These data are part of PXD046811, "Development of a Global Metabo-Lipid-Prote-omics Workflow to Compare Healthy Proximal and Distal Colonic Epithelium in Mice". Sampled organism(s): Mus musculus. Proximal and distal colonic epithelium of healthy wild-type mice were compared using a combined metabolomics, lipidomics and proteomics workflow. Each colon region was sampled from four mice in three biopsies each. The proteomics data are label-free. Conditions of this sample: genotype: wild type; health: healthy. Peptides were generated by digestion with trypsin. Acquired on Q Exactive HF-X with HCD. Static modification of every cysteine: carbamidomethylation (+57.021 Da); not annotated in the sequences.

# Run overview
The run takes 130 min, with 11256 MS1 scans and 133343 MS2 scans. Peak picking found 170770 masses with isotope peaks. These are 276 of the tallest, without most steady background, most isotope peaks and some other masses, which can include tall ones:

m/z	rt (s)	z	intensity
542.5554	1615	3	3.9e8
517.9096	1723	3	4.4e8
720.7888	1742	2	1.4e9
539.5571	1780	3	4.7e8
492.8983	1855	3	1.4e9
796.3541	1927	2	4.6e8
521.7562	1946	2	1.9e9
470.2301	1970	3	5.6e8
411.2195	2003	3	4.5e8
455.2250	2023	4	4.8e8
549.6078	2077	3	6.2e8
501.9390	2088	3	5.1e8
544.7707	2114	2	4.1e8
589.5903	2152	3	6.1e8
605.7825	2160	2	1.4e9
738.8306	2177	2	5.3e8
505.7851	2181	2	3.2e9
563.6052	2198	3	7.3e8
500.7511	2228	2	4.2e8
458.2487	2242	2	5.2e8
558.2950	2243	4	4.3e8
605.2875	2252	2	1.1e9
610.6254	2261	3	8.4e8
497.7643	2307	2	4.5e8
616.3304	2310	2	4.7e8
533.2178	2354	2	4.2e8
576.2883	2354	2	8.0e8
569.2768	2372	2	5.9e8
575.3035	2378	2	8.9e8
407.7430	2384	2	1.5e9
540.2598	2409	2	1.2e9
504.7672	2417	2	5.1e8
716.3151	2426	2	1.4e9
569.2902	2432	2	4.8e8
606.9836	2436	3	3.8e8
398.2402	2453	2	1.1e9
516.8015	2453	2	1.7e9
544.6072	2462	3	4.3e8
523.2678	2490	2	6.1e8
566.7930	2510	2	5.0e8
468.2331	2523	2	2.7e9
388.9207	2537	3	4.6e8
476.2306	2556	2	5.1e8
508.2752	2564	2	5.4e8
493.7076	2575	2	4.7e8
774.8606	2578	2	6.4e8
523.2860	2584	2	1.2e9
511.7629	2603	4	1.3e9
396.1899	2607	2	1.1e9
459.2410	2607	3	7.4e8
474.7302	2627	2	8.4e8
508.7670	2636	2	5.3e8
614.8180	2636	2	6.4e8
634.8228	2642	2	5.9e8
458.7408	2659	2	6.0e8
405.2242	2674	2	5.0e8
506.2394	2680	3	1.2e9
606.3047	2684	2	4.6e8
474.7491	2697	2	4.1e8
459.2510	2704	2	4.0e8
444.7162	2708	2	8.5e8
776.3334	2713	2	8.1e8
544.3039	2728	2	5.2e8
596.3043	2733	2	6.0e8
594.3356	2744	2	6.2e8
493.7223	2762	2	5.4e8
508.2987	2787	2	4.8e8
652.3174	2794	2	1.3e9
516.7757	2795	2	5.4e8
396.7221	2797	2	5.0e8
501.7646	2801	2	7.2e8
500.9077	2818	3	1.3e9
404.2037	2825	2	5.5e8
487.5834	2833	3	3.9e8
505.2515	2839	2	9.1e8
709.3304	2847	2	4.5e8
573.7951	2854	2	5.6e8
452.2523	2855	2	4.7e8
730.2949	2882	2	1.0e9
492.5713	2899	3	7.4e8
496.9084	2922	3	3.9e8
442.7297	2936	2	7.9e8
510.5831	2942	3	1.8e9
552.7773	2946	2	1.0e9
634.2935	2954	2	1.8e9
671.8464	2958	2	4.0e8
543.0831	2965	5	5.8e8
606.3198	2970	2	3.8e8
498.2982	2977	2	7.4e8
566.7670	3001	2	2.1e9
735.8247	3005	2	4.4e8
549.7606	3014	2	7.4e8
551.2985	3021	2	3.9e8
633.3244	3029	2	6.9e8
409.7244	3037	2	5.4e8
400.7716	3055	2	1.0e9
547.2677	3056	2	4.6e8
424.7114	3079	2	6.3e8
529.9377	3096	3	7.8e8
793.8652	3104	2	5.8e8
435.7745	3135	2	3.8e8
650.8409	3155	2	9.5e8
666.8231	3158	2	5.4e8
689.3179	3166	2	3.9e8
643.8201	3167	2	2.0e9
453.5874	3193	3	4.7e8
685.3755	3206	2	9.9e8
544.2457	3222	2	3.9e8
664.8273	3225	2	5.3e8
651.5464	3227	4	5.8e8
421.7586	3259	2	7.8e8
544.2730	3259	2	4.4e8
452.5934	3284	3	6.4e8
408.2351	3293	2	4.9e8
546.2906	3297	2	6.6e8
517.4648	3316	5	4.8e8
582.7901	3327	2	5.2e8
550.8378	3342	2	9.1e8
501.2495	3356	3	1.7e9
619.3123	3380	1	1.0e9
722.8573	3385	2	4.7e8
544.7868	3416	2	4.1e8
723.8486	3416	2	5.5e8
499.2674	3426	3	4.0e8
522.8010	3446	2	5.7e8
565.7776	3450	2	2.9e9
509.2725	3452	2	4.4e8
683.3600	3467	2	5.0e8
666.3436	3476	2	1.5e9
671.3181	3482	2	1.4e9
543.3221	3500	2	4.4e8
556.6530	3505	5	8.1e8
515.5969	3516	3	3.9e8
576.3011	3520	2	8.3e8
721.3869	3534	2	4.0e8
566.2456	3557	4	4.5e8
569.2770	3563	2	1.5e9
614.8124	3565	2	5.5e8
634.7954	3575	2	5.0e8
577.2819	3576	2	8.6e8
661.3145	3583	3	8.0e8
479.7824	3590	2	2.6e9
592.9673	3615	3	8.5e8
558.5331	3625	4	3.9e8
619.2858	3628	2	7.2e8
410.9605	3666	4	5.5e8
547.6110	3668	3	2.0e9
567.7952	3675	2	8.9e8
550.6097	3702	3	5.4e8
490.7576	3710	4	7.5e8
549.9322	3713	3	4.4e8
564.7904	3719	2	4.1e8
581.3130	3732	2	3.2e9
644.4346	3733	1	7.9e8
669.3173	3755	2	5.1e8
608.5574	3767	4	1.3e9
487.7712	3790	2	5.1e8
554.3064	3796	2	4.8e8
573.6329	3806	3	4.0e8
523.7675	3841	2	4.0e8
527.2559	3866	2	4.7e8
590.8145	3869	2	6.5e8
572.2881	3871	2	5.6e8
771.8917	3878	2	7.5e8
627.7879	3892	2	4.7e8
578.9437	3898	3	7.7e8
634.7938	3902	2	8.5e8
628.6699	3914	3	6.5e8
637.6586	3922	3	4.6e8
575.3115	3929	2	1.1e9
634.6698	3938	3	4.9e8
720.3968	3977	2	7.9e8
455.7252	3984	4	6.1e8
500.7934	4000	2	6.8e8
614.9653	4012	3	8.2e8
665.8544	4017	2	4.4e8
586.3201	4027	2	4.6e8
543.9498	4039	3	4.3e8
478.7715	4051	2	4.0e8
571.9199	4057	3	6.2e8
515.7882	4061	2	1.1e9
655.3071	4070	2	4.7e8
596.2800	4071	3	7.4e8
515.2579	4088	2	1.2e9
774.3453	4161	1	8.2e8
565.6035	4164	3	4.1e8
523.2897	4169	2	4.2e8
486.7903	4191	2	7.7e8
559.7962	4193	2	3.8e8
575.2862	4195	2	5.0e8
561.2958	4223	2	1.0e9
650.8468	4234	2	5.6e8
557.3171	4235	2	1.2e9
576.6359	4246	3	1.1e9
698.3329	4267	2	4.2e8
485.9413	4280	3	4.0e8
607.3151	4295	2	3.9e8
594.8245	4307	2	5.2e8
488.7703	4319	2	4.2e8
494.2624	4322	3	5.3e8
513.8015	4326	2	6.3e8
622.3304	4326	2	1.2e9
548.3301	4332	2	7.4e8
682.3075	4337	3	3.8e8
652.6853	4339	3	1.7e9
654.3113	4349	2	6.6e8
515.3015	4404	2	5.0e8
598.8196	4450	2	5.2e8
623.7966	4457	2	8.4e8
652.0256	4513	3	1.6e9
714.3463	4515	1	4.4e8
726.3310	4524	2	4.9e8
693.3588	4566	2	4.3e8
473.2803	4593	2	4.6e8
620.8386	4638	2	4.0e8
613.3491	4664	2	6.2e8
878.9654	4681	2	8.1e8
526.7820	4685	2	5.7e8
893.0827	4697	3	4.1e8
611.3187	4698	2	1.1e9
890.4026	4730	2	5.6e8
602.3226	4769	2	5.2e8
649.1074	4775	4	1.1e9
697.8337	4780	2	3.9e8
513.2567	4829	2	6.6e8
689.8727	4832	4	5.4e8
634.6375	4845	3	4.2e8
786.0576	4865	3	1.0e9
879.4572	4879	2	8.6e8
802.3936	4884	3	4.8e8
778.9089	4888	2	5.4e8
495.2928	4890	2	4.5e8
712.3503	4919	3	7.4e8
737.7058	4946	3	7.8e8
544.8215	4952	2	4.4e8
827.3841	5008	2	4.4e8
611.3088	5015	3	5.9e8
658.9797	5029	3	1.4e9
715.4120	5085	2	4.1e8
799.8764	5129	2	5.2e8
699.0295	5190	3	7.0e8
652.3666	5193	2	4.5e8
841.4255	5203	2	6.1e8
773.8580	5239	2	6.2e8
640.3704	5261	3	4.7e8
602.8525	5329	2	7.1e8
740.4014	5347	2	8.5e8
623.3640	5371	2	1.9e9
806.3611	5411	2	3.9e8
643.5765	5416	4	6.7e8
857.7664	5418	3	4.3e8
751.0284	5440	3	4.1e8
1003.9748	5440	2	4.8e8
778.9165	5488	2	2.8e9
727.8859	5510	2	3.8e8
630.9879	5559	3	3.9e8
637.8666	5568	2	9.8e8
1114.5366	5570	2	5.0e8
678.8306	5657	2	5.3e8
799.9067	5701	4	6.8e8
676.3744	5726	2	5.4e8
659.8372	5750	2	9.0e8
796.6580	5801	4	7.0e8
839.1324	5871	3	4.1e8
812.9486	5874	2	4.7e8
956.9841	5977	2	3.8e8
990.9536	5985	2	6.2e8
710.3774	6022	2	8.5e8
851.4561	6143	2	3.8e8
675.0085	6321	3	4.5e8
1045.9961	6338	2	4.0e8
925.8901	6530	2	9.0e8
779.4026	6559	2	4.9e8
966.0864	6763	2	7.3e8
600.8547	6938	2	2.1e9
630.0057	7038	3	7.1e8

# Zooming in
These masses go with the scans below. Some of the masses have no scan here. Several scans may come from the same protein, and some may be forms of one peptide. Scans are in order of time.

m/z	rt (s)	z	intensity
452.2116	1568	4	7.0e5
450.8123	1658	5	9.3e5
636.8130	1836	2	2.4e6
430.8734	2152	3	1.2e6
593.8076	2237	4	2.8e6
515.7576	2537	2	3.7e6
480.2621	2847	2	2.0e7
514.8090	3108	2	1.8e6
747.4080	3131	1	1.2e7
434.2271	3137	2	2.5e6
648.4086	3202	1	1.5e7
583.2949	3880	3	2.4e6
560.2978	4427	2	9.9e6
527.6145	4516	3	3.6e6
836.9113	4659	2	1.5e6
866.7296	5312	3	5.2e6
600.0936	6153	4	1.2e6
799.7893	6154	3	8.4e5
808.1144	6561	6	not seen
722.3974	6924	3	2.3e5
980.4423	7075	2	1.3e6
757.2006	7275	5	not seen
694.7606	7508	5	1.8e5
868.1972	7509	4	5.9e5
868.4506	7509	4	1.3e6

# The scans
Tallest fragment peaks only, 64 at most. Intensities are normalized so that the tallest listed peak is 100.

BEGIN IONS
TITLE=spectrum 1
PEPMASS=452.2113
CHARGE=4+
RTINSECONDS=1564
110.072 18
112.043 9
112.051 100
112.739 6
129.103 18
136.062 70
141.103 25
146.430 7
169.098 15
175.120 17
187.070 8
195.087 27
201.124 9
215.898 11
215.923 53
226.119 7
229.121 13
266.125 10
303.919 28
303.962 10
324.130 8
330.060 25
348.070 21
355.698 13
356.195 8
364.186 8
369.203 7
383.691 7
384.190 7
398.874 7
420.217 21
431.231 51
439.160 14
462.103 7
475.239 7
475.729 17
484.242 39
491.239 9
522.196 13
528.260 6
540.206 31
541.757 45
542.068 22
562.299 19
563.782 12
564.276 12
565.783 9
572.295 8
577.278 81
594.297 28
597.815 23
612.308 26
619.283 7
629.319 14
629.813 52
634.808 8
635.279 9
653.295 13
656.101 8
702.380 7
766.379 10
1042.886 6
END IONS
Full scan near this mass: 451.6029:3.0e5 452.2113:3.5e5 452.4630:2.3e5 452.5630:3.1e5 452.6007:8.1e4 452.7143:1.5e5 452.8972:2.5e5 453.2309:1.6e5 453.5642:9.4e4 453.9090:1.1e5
Peptide matches:
1) GHEDTIADQEANRHGR [0.99]
Protein: Serum amyloid A-1 protein (Saa1, P05366)
Fragment assignments: y1 at 175.12; y3 at 369.20; y6++ at 355.70; y7++ at 420.22; y8++ at 484.24; y9++ at 541.76; y10++ at 577.28; b2 at 195.09; b3 at 324.13; b4 at 439.16; b5 at 540.21; b6 at 653.30; y8-H2O++ at 475.24; y8-NH3++ at 475.73; b5-H2O at 522.20; b6-H2O at 635.28; immonium H at 110.07

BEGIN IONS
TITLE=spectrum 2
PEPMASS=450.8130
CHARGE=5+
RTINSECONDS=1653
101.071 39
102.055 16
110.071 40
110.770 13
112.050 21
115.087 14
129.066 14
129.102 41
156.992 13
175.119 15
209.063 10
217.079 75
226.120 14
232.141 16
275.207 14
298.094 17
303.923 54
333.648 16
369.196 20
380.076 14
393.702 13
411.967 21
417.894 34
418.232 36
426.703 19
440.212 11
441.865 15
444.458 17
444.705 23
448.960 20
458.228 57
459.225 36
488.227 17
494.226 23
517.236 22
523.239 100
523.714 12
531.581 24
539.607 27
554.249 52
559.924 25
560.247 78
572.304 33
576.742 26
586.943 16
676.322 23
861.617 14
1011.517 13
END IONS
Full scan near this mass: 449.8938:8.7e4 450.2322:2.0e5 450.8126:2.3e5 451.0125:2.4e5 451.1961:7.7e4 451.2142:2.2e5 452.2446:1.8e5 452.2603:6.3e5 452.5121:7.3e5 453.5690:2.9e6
Peptide matches:
1) KEEAPQSEGTRLEECHHGR [0.90]
Protein: Protein ITPRID2 (Itprid2, Q922B9)
Fragment assignments: y1 at 175.12; y2 at 232.14; y3 at 369.20; y5++ at 333.65; y11++ at 676.32; y12+++ at 494.23; y13+++ at 523.24; b4 at 458.23; b4-H2O at 440.21; immonium Q at 101.07; immonium E at 102.06; immonium H at 110.07

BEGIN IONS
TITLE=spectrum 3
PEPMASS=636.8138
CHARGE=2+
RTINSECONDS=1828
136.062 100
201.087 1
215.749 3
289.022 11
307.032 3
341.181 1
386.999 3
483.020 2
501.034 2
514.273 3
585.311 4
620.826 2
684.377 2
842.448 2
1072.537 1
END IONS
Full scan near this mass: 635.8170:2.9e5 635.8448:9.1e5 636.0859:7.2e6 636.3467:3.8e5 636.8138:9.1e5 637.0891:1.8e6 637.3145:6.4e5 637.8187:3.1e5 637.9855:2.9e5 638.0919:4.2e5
Peptide matches:
1) AETESAVAGPQGR [0.90]
Protein: Sedoheptulokinase (Shpk, Q9D5J6)
Fragment assignments: y5 at 514.27; y6 at 585.31; y7 at 684.38; y9 at 842.45; y11 at 1072.54; b2 at 201.09

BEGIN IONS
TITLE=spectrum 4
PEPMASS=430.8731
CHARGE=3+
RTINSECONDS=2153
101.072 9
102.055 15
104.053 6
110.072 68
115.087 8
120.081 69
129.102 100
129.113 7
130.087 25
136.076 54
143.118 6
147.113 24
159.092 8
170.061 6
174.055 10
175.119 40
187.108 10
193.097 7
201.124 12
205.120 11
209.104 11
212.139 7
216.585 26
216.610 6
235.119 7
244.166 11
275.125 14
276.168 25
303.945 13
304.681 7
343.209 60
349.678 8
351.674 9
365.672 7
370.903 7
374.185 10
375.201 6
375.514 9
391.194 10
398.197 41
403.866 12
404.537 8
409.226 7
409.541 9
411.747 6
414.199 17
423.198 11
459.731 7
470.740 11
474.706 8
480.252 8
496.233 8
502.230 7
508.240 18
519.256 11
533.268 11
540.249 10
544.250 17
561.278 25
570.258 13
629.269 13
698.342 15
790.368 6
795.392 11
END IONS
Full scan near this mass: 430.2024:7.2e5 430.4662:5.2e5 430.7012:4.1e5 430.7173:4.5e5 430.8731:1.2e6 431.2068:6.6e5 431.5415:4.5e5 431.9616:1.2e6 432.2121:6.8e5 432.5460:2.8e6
Peptide matches:
1) M(+15.99)KGYPHW(+31.99)PAR [0.90]
Protein: Hepatoma-derived growth factor (Hdgf, P51859) (or a close relative)
Fragment assignments: y1 at 175.12; y3 at 343.21; y4 at 561.28; y5 at 698.34; y5++ at 349.68; y6 at 795.39; y6++ at 398.20; y8++ at 508.24; b6++ at 365.67; b7++ at 474.71; y4-NH3 at 544.25; b2-CH4SO at 212.14; prec-CH4SO+++ at 409.54; immonium M at 104.05; immonium H at 110.07; immonium R at 129.11; immonium Y at 136.08; immonium W at 159.09

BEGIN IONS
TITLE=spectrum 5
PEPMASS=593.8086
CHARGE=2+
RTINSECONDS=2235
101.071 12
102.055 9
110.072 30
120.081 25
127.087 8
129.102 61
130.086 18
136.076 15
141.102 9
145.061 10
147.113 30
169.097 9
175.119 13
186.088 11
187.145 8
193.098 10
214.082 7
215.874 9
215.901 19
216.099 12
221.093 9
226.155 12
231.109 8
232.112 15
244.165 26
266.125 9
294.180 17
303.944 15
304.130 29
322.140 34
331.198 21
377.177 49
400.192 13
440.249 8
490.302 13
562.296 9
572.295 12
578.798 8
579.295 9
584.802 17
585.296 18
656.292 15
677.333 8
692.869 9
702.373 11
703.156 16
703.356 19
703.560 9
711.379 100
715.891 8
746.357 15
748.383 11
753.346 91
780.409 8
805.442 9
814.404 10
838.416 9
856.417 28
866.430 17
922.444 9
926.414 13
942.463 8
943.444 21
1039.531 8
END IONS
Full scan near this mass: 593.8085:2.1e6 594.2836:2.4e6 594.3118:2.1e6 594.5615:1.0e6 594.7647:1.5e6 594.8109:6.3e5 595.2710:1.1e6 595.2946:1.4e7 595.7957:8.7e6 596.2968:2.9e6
Peptide matches:
1) RAGDVLEDSPK [0.90]
Protein: Hepatoma-derived growth factor (Hdgf, P51859)
Fragment assignments: y1 at 147.11; y2 at 244.17; y3 at 331.20; b4 at 400.19; b8 at 856.42; b9 at 943.44; y1-H2O at 129.10; y1-NH3 at 130.09; y2-H2O at 226.16; b9-NH3 at 926.41; prec-H2O++ at 584.80; prec-NH3++ at 585.30; immonium E at 102.06

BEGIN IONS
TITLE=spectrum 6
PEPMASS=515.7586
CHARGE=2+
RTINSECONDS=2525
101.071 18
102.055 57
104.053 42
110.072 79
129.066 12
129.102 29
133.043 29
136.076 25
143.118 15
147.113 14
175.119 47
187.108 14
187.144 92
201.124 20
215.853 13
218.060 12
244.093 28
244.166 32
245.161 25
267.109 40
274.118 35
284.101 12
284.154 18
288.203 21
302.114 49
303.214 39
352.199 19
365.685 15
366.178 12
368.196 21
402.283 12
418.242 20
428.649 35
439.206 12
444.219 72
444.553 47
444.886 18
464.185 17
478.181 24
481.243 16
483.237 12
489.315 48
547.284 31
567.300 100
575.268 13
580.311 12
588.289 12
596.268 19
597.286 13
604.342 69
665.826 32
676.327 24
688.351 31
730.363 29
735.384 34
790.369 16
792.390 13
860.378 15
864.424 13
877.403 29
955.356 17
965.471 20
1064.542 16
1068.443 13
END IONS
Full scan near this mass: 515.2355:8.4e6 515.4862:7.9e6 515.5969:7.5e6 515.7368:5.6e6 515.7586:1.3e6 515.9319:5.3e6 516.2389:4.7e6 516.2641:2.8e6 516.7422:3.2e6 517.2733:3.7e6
Relative to scan 5, this peptide measures about 156.10 Da lighter. Shared peaks include scan 5's y1 and y2. Shifted by that mass: that scan's b4 to 244.09 (b3 here).
Peptide matches:
1) AGDVLEDSPK [0.90]
Protein: Hepatoma-derived growth factor (Hdgf, P51859)
Fragment assignments: y1 at 147.11; y2 at 244.17; y5 at 575.27; y6 at 688.35; b2 at 129.07; b3 at 244.09; y1-H2O at 129.10; a2 at 101.07; immonium E at 102.06
Probable co-eluting peptide: CGQEEHDVLLSNEEDRK [z=4] - b2 at 218.06; y2 at 303.21; y3 at 418.24; y4 at 547.28; y5 at 676.33; y6 at 790.37; y7 at 877.40; b8 at 955.36; b9 at 1068.44

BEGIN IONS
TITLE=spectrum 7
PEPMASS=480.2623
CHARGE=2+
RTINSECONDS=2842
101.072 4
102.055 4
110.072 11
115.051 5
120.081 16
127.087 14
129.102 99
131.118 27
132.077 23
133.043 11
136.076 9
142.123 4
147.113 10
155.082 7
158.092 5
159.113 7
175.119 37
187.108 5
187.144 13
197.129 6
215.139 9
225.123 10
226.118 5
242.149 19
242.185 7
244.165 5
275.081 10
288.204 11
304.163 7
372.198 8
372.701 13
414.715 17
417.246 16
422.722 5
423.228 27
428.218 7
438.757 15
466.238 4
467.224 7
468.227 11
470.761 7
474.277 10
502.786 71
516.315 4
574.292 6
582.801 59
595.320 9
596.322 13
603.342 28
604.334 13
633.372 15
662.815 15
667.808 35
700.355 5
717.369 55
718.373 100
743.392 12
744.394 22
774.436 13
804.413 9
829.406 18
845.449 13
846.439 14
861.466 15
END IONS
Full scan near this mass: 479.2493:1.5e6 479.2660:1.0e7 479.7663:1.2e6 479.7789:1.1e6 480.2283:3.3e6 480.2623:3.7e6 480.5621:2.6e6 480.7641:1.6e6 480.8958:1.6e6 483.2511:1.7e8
Peptide matches:
1) LQDSVLER [0.99]
Protein: Golgi phosphoprotein 3-like (Golph3l, Q8R088)
Fragment assignments: y1 at 175.12; y2 at 304.16; y3 at 417.25; y4 at 516.32; y5 at 603.34; y6 at 718.37; y7 at 846.44; b2 at 242.15; y1-NH3 at 158.09; y6-H2O at 700.36; y7-NH3 at 829.41; y7-H2O++ at 414.72; b2-NH3 at 225.12; immonium Q at 101.07; immonium E at 102.06

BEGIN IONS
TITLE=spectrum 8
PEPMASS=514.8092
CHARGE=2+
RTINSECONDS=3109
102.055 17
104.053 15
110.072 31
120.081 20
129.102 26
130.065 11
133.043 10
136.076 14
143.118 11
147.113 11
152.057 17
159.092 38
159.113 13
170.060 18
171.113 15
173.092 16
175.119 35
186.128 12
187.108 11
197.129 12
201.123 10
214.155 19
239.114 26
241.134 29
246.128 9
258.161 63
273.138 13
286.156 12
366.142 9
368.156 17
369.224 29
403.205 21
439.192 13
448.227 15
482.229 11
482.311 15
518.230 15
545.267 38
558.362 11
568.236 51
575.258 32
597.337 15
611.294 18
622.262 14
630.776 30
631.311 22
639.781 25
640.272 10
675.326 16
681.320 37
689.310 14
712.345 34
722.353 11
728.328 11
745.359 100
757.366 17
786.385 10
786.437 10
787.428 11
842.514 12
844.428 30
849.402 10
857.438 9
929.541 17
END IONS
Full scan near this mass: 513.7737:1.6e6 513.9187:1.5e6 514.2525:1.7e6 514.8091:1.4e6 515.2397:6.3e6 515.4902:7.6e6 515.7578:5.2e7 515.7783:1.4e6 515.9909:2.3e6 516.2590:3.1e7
Peptide matches:
1) VSGNLAVIQK [0.90]
Protein: Rho GTPase-activating protein 12 (Arhgap12, Q8C0D4)
Fragment assignments: y1 at 147.11; y5 at 558.36; y8 at 842.51; y9 at 929.54; b2 at 187.11; y1-H2O at 129.10; a2 at 159.11
Probable co-eluting peptide: THEAEIVEGENHTYCIR [z=4] - y1 at 175.12; b2 at 239.11; b3 at 368.16; b4 at 439.19; b5 at 568.24; y4 at 611.29; b6 at 681.32; y5 at 712.35; y6 at 849.40

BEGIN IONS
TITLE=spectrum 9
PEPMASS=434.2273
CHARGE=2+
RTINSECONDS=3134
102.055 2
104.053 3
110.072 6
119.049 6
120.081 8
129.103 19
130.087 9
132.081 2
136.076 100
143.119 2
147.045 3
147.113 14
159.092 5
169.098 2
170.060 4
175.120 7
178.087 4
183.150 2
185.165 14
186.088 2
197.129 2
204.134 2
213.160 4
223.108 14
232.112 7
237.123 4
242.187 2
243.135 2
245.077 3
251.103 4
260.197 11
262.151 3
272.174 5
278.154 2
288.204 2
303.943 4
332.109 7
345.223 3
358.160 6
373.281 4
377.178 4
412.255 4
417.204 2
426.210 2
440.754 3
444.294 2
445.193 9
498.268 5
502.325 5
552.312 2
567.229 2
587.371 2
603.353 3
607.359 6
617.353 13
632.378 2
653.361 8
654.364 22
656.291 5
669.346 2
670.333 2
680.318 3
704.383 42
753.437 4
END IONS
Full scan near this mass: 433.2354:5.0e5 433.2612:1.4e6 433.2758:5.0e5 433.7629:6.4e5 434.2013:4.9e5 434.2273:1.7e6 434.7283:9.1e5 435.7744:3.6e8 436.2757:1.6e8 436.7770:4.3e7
Peptide matches:
1) YSDELLK [0.99]
Protein: Queuosine 5'-phosphate N-glycosylase/hydrolase (QNG1, G3X8U3)
Fragment assignments: y1 at 147.11; y2 at 260.20; y3 at 373.28; y4 at 502.33; y5 at 617.35; y6 at 704.38; b2 at 251.10; y1-H2O at 129.10; y1-NH3 at 130.09; y2-H2O at 242.19; a2 at 223.11; internal-EL at 243.14; internal-DE at 245.08; internal-SDE at 332.11; internal-DEL at 358.16; internal-SDEL at 445.19; immonium E at 102.06; immonium Y at 136.08

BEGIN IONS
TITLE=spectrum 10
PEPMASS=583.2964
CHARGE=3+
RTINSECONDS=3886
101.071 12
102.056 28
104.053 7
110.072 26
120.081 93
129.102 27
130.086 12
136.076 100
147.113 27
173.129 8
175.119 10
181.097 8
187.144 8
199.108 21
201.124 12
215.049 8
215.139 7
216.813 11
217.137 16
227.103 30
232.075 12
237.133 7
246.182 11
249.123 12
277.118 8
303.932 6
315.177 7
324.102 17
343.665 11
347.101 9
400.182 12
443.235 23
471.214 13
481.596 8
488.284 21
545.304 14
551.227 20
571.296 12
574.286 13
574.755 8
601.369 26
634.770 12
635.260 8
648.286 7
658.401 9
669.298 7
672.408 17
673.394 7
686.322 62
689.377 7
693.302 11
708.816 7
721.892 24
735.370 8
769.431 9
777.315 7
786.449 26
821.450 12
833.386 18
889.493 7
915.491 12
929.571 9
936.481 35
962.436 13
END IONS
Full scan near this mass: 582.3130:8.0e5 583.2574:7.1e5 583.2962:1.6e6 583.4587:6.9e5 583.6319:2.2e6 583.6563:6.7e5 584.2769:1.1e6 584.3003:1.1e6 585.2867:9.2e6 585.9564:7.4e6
Peptide matches:
1) RASQQDFENALNQVK [0.99]
Protein: Enoyl-CoA delta isomerase 2 (Eci2, Q9WUR2)
Fragment assignments: y1 at 147.11; y2 at 246.18; y4 at 488.28; y5 at 601.37; y6 at 672.41; y7 at 786.45; y8 at 915.49; b3 at 315.18; b4 at 443.24; b5 at 571.30; b6 at 686.32; b6++ at 343.67; b7 at 833.39; b8 at 962.44; y1-H2O at 129.10; y1-NH3 at 130.09; b6-NH3 at 669.30; immonium Q at 101.07; immonium E at 102.06; immonium F at 120.08

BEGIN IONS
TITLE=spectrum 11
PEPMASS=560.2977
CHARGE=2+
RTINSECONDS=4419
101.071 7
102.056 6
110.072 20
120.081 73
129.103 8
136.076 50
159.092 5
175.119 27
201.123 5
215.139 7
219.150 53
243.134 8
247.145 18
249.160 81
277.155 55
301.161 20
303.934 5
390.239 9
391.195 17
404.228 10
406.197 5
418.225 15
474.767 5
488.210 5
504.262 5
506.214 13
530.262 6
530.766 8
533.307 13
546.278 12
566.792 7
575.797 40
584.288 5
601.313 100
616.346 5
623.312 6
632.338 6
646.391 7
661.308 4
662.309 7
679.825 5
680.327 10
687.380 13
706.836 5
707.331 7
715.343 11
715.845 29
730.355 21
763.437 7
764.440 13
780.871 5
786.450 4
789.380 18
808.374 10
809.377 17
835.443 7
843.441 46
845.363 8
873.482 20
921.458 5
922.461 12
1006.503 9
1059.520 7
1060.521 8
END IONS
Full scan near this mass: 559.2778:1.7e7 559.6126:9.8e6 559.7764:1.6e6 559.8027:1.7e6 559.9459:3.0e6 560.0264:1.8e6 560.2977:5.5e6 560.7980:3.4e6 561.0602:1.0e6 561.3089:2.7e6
Peptide matches:
1) IYLEPPTMR [0.99]
Protein: Golgi phosphoprotein 3-like (Golph3l, Q8R088)
Fragment assignments: y1 at 175.12; y4 at 504.26; y5 at 601.31; y5++ at 301.16; y6 at 730.36; y7 at 843.44; y8 at 1006.50; b2 at 277.16; b3 at 390.24; y5-NH3 at 584.29; a2 at 249.16; internal-LE-CO at 215.14; internal-LE at 243.13; internal-YLE at 406.20; immonium E at 102.06; immonium Y at 136.08
Probable co-eluting peptide: VFANGQHLFDFSHR [z=3] - b2 at 247.15; y4 at 546.28; y5 at 661.31; y6 at 808.37; y7 at 921.46

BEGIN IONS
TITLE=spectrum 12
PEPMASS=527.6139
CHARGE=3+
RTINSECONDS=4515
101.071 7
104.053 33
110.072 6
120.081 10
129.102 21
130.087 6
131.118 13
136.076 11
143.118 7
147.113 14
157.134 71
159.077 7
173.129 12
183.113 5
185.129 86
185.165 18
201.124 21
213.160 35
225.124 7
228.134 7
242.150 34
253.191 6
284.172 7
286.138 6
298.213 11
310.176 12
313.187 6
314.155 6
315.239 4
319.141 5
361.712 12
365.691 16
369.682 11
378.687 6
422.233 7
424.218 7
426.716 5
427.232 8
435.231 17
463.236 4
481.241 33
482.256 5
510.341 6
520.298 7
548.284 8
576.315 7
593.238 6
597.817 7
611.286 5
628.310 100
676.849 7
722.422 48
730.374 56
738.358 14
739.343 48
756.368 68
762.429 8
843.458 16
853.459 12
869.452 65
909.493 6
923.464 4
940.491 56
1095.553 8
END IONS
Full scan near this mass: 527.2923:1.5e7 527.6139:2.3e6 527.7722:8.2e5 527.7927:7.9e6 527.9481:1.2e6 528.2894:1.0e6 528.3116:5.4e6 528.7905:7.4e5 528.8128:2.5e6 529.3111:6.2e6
Peptide matches:
1) LQAESKSDPDLLHK [0.90]
2) GGLSAVDAFEIHVHK via the M+1 peak [0.05]
Protein: Spermatogenesis associated 31 subfamily F member 1E (Spata31f1e, A2AKP6)
Fragment assignments (first sequence): y1 at 147.11; y2 at 284.17; y4 at 510.34; y6 at 722.42; y6++ at 361.71; b2 at 242.15; b3 at 313.19; y1-H2O at 129.10; y1-NH3 at 130.09; b2-NH3 at 225.12; b4-H2O at 424.22; immonium Q at 101.07; immonium H at 110.07
Probable co-eluting peptide: LAIQFGNYK [z=2] - b2 at 185.13; b3 at 298.21; y2 at 310.18; y4 at 481.24; y5 at 628.31; y6 at 756.37; y7 at 869.45; y8 at 940.49

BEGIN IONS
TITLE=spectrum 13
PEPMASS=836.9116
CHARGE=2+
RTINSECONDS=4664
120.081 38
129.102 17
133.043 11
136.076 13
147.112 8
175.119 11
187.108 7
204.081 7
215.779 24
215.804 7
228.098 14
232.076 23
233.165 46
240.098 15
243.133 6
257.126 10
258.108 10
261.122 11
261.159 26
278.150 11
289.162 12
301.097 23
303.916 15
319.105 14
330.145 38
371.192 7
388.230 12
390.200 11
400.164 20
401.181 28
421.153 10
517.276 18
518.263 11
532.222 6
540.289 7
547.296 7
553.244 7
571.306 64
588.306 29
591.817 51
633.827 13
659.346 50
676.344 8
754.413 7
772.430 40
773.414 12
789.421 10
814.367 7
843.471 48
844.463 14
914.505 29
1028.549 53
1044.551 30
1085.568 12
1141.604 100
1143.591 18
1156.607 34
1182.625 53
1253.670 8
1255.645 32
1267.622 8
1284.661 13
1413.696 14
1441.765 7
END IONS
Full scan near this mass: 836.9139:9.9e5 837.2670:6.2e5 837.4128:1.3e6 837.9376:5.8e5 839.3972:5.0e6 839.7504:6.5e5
Peptide matches:
1) ACSVNPPSAIEMQLR [0.99]
Protein: Protein ITPRID2 (Itprid2, Q922B9)
Fragment assignments: y1 at 175.12; y4 at 547.30; y5 at 676.34; y6 at 789.42; y9 at 1044.55; y10 at 1141.60; y10++ at 571.31; y11 at 1255.65; b2 at 232.08; b3 at 319.11; b5 at 532.22; b3-H2O at 301.10; b4-H2O at 400.16; a2 at 204.08; immonium C(cam) at 133.04

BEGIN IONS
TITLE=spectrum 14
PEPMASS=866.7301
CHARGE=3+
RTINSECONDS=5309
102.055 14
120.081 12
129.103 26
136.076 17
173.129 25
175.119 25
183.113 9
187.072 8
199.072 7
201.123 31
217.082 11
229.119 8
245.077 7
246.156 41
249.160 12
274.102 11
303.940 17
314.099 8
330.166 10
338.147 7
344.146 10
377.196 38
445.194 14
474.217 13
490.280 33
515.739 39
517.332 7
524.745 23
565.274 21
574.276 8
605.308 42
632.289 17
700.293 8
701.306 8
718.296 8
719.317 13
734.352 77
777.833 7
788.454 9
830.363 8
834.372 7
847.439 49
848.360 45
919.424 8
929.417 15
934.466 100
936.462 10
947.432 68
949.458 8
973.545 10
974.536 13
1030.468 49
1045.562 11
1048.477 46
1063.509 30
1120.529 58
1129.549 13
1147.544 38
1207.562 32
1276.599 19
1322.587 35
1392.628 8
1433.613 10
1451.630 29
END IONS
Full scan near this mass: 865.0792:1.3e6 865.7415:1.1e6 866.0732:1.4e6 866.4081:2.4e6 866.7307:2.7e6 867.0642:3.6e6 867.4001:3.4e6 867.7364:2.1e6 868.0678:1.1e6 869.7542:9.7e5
Peptide matches:
1) KTEDSASEVTVEDSGESLEDLMAR [0.99]
Protein: Ubiquitin-like modifier-activating enzyme 5 (Uba5, Q8VE47)
Fragment assignments: y1 at 175.12; y2 at 246.16; y3 at 377.20; y4 at 490.28; y5 at 605.31; y6 at 734.35; y7 at 847.44; y8 at 934.47; y9 at 1063.51; y10 at 1120.53; y11 at 1207.56; y12 at 1322.59; y13 at 1451.63; b4 at 474.22; b6 at 632.29; b7 at 719.32; b8 at 848.36; b9 at 947.43; b10 at 1048.48; b10++ at 524.75; b11 at 1147.54; b11++ at 574.28; b12 at 1276.60; y13-H2O at 1433.61; b7-H2O at 701.31; b9-H2O at 929.42; b10-H2O at 1030.47; b10-H2O++ at 515.74; b11-H2O++ at 565.27; internal-VT-CO at 173.13; internal-VT-H2O at 183.11; internal-GE at 187.07; internal-SE-H2O at 199.07; internal-VT at 201.12; internal-SE at 217.08; internal-EV at 229.12; internal-ED at 245.08; internal-DSA at 274.10; internal-EVT at 330.17; internal-VED at 344.15; internal-TVED at 445.19; immonium E at 102.06

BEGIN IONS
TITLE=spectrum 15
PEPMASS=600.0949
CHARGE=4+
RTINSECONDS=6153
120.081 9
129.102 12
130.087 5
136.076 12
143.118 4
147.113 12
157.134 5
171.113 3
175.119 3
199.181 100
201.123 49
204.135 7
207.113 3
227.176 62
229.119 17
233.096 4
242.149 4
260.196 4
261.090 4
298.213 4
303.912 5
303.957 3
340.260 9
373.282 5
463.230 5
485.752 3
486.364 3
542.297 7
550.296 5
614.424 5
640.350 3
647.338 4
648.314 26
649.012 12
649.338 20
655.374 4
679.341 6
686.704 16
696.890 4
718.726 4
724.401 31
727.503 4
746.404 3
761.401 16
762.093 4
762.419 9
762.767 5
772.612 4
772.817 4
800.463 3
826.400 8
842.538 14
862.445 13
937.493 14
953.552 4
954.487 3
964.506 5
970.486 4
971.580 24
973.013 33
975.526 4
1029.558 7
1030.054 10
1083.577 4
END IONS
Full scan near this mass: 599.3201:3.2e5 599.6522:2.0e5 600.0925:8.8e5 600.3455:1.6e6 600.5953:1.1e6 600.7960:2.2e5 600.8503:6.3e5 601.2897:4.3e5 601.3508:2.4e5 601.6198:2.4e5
Peptide matches:
1) LLLLAGVDRLDKDLTIGQMQGK [0.99]
Protein: Protein phosphatase methylesterase 1 (Ppme1, Q8BVQ5)
Fragment assignments: y1 at 147.11; y2 at 204.14; y4 at 463.23; y6 at 648.31; y7 at 761.40; y8 at 862.45; y9 at 975.53; y17++ at 937.49; y18++ at 973.01; y18+++ at 649.01; y19++ at 1029.56; y19+++ at 686.70; y20+++ at 724.40; y21+++ at 762.09; b2 at 227.18; b3 at 340.26; y1-H2O at 129.10; y1-NH3 at 130.09; y18-NH3++ at 964.51; a2 at 199.18; internal-IG-CO at 143.12; internal-IG at 171.11; internal-LD-CO at 201.12; internal-LD at 229.12; internal-LAG at 242.15; internal-LLA at 298.21; y19++ 13C at 1030.05

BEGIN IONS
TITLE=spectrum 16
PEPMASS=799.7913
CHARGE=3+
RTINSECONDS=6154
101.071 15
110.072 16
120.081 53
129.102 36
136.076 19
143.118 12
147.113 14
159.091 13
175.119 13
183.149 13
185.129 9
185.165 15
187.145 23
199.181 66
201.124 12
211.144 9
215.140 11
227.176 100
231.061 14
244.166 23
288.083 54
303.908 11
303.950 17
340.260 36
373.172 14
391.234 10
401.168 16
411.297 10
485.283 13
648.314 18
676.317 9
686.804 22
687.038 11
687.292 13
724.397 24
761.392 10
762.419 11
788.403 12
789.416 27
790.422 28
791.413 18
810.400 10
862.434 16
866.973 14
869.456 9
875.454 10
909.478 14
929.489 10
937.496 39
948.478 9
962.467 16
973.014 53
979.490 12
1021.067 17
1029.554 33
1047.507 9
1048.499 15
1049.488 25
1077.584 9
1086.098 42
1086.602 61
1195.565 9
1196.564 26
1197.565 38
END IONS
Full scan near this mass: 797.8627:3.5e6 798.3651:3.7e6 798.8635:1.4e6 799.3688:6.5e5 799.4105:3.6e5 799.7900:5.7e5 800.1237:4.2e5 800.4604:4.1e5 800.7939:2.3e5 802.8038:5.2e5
Same neutral mass as scan 15, at another charge and at about the same time. Recurring here: scan 15's b3, y1, y6, y7, y17++, y18++, y19++ and y20+++.
Peptide matches:
1) LLLLAGVDRLDKDLTIGQMQGK [0.90]
Protein: Protein phosphatase methylesterase 1 (Ppme1, Q8BVQ5)
Fragment assignments: y1 at 147.11; y6 at 648.31; y7 at 761.39; y17++ at 937.50; y18++ at 973.01; y19++ at 1029.55; y20++ at 1086.10; y20+++ at 724.40; b2 at 227.18; b3 at 340.26; y1-H2O at 129.10; y20-NH3++ at 1077.58; a2 at 199.18; internal-LLLA at 411.30; immonium Q at 101.07; y20++ 13C at 1086.60

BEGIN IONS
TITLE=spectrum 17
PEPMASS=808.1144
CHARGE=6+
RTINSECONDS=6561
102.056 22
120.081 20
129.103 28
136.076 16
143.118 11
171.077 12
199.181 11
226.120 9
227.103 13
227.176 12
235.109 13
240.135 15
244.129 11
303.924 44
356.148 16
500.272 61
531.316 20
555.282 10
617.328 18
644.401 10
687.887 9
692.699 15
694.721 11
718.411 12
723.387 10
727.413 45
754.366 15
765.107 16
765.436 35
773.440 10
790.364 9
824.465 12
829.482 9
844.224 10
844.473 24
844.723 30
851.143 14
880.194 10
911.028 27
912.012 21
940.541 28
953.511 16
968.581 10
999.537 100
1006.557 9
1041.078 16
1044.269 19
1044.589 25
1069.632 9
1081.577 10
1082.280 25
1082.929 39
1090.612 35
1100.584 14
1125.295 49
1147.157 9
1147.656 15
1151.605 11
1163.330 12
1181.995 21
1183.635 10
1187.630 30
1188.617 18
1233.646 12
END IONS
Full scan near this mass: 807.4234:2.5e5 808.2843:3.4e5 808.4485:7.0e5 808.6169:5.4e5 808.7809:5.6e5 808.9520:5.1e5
Peptide matches: unidentified

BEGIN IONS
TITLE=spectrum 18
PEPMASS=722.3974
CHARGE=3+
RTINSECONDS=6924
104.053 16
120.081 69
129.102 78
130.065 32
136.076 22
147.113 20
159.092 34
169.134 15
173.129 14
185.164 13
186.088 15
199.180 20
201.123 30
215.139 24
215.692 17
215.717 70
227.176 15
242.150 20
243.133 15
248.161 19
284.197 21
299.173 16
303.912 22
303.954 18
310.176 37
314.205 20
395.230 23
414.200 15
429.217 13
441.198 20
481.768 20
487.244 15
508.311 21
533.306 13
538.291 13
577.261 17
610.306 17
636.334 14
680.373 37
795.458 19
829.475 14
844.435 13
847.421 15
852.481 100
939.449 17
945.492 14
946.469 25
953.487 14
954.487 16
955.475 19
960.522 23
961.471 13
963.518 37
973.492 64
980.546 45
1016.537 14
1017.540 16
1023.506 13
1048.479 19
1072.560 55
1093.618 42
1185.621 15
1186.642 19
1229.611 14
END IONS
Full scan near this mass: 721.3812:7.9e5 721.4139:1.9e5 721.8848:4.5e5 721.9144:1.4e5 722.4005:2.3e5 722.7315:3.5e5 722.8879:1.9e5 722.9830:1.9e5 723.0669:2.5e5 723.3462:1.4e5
Peptide matches:
1) KNWLSSWAVLQGSSLLFTK [0.99]
Protein: Rho GTPase-activating protein 12 (Arhgap12, Q8C0D4)
Fragment assignments: y1 at 147.11; y2 at 248.16; y3 at 395.23; y4 at 508.31; y7 at 795.46; y8 at 852.48; y9 at 980.55; y10 at 1093.62; b3 at 429.22; b8 at 973.49; b8++ at 487.24; b9 at 1072.56; b10 at 1185.62; y1-H2O at 129.10; y9-NH3 at 963.52; y9-H2O++ at 481.77; b8-H2O at 955.48; a8 at 945.49; internal-AVL at 284.20; internal-LQG at 299.17; internal-SLL at 314.21; immonium F at 120.08; immonium W at 159.09

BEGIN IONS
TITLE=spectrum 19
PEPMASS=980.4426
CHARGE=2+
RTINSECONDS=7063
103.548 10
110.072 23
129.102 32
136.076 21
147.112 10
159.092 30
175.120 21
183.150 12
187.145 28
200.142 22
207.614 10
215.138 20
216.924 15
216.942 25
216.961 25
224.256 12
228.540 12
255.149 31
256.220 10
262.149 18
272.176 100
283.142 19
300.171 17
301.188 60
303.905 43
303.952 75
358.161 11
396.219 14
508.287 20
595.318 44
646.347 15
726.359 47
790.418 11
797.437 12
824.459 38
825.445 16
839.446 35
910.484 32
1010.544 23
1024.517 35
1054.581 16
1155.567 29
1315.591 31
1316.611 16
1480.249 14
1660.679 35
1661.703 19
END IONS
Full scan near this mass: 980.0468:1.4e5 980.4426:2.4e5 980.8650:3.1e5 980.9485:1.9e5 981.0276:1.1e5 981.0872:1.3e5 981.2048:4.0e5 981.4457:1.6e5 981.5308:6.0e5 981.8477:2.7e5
Peptide matches:
1) WLSEECMNAIMSFVSR [0.99]
Protein: Enoyl-CoA delta isomerase 2 (Eci2, Q9WUR2)
Fragment assignments: y1 at 175.12; y2 at 262.15; y4 at 508.29; y5 at 595.32; y6 at 726.36; y7 at 839.45; y8 at 910.48; y9 at 1024.52; y10 at 1155.57; y11 at 1315.59; b2 at 300.17; a2 at 272.18; immonium W at 159.09

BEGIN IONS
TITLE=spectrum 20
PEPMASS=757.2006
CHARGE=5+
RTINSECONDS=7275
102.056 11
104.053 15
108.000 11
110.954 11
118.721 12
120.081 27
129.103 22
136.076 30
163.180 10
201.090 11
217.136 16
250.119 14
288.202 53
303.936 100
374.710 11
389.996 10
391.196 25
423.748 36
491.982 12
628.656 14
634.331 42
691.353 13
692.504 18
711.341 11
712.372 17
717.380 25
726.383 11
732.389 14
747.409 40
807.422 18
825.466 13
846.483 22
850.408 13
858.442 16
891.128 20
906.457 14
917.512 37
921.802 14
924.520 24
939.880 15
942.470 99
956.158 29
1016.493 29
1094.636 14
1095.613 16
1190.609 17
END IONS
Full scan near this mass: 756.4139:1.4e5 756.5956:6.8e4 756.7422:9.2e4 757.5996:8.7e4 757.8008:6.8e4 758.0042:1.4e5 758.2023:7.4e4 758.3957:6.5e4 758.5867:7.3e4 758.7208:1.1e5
Peptide matches: no peptide assigned
Seems to contain ions of: RSGVAYIVAPSGSTADKVVIEACDELGIVLAHTDLR [z=5] - y2 at 288.20; b6 at 634.33; y6 at 712.37; b8 at 846.48; y8 at 924.52; y10 at 1094.64

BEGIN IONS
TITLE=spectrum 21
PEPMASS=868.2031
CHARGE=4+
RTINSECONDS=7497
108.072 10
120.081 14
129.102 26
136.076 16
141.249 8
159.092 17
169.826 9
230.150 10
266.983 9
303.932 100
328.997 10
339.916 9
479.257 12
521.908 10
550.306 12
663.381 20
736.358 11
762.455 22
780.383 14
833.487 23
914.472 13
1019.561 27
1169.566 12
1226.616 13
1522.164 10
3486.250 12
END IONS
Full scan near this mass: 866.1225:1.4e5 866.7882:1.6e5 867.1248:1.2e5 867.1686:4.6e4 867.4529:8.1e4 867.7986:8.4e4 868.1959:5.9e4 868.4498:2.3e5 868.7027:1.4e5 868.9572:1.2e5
Peptide matches:
1) TKDLVELDPEVEGTKHNATEMIWAVLAAFNK [0.90]
Protein: Golgi phosphoprotein 3-like (Golph3l, Q8R088)
Fragment assignments: y4 at 479.26; y5 at 550.31; y6 at 663.38; y7 at 762.46; y8 at 833.49; y9 at 1019.56; b2 at 230.15; b8 at 914.47; b20+++ at 736.36; b21++ at 1169.57; y1-H2O at 129.10; immonium F at 120.08; immonium W at 159.09

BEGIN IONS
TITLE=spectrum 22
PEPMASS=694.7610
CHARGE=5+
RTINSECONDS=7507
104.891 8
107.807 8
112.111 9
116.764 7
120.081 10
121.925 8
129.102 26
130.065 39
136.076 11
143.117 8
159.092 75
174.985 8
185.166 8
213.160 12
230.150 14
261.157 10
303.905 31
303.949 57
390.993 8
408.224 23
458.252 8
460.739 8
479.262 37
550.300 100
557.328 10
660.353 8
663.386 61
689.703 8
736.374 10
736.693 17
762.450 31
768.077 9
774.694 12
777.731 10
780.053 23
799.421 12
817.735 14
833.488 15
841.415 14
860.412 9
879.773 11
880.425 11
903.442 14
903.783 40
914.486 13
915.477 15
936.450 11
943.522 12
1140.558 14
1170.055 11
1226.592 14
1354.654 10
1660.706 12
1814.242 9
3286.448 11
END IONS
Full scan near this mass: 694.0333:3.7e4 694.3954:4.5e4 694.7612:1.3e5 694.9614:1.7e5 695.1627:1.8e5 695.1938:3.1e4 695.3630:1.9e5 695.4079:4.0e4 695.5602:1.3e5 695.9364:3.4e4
Same neutral mass as scan 21, at another charge and at about the same time. The peaks in common include scan 21's b2, b8, b20+++, y4, y5, y6, y7 and y8.
Peptide matches:
1) TKDLVELDPEVEGTKHNATEMIWAVLAAFNK [0.99]
Protein: Golgi phosphoprotein 3-like (Golph3l, Q8R088)
Fragment assignments: y2 at 261.16; y3 at 408.22; y4 at 479.26; y5 at 550.30; y6 at 663.39; y7 at 762.45; y8 at 833.49; b2 at 230.15; b4 at 458.25; b5 at 557.33; b8 at 914.49; b10 at 1140.56; b20+++ at 736.37; b21+++ at 780.05; b22+++ at 817.74; b23+++ at 879.77; b24++ at 1354.65; b24+++ at 903.44; y1-H2O at 129.10; internal-LV-CO at 185.17; internal-LV at 213.16; immonium F at 120.08; immonium W at 159.09; b24+++ 13C at 903.78

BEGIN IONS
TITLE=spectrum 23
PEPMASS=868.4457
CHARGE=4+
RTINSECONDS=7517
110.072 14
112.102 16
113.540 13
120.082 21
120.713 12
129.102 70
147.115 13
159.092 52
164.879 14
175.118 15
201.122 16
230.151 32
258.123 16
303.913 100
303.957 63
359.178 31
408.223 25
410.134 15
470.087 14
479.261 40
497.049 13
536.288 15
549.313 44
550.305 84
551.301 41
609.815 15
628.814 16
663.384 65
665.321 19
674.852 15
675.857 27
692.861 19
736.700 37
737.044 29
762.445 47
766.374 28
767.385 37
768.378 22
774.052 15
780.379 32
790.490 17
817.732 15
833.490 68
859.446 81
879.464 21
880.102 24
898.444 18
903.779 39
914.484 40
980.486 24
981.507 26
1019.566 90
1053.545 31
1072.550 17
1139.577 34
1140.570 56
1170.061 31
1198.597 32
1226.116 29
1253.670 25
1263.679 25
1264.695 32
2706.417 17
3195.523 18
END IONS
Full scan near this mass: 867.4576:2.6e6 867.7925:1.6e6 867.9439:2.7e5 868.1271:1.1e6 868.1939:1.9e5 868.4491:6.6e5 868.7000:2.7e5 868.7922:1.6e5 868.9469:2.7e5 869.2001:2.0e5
Relative to scan 21, the neutral mass is about 0.97 Da heavier. The peaks in common include that scan's b2, b8, y4, y5, y6, y7, y8 and y9. Shifted by that mass, divided by the ion's charge: scan 21's b21++ to 1170.06.
Peptide matches:
1) TKDLVELDPEVEGTKHN(+0.98)ATEMIWAVLAAFNK [0.55]
2) TKDLVELDPEVEGTKHNATEMIWAVLAAFNK via the M+1 peak [0.25]
Protein: Golgi phosphoprotein 3-like (Golph3l, Q8R088), if the peptide is right
Fragment assignments (first sequence): y1 at 147.12; y3 at 408.22; y4 at 479.26; y5 at 550.31; y6 at 663.38; y7 at 762.45; y8 at 833.49; y9 at 1019.57; y11 at 1263.68; b2 at 230.15; b8 at 914.48; b10 at 1140.57; b20+++ at 736.70; b21++ at 1170.06; b21+++ at 780.38; b23+++ at 880.10; b24+++ at 903.78; y1-H2O at 129.10; b18-H2O++ at 980.49; internal-WA at 258.12; immonium H at 110.07; immonium F at 120.08; immonium W at 159.09

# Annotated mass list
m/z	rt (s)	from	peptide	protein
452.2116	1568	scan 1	GHEDTIADQEANRHGR	Saa1
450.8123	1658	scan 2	KEEAPQSEGTRLEECHHGR	Itprid2
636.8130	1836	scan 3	AETESAVAGPQGR	Shpk
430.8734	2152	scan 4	M(+15.99)KGYPHW(+31.99)PAR	Hdgf (or a close relative)
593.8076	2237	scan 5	RAGDVLEDSPK	Hdgf
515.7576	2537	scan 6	AGDVLEDSPK	Hdgf
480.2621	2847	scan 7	LQDSVLER	Golph3l
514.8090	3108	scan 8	VSGNLAVIQK	Arhgap12
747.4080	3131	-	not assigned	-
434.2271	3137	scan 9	YSDELLK	QNG1
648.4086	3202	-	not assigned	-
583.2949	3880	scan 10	RASQQDFENALNQVK	Eci2
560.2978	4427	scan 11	IYLEPPTMR	Golph3l
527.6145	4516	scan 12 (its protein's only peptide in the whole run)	LQAESKSDPDLLHK	Spata31f1e (rests on one peptide)
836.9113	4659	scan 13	ACSVNPPSAIEMQLR	Itprid2
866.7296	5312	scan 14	KTEDSASEVTVEDSGESLEDLMAR	Uba5
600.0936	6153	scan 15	LLLLAGVDRLDKDLTIGQMQGK	Ppme1
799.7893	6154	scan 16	LLLLAGVDRLDKDLTIGQMQGK	Ppme1
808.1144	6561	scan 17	not assigned	-
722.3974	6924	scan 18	KNWLSSWAVLQGSSLLFTK	Arhgap12
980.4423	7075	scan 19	WLSEECMNAIMSFVSR	Eci2
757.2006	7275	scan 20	not assigned	-
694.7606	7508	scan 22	TKDLVELDPEVEGTKHNATEMIWAVLAAFNK	Golph3l
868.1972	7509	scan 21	TKDLVELDPEVEGTKHNATEMIWAVLAAFNK	Golph3l
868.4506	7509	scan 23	TKDLVELDPEVEGTKHN(+0.98)ATEMIWAVLAAFNK (uncertain)	Golph3l, if the peptide is right

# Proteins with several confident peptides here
- Scans 2 and 13: 2 peptides of Protein ITPRID2 (Itprid2, Q922B9). These scans cover residues 808-826 and 896-910 of its 1252 residues.
- Scans 4, 5 and 6: 3 peptides of Hepatoma-derived growth factor (Hdgf, P51859). These scans cover residues 20-29 and 157-167 of its 237 residues. 1 of the peptides could also come from a close relative.
- Scans 7, 11, 21 and 22: 3 peptides of Golgi phosphoprotein 3-like (Golph3l, Q8R088). These scans cover residues 89-97, 203-210 and 254-284 of its 285 residues. Scan 23 may belong here too.
- Scans 8 and 18: 2 peptides of Rho GTPase-activating protein 12 (Arhgap12, Q8C0D4). These scans cover residues 476-494 and 685-694 of its 838 residues.
- Scans 10 and 19: 2 peptides of Enoyl-CoA delta isomerase 2 (Eci2, Q9WUR2). These scans cover residues 35-49 and 372-387 of its 391 residues.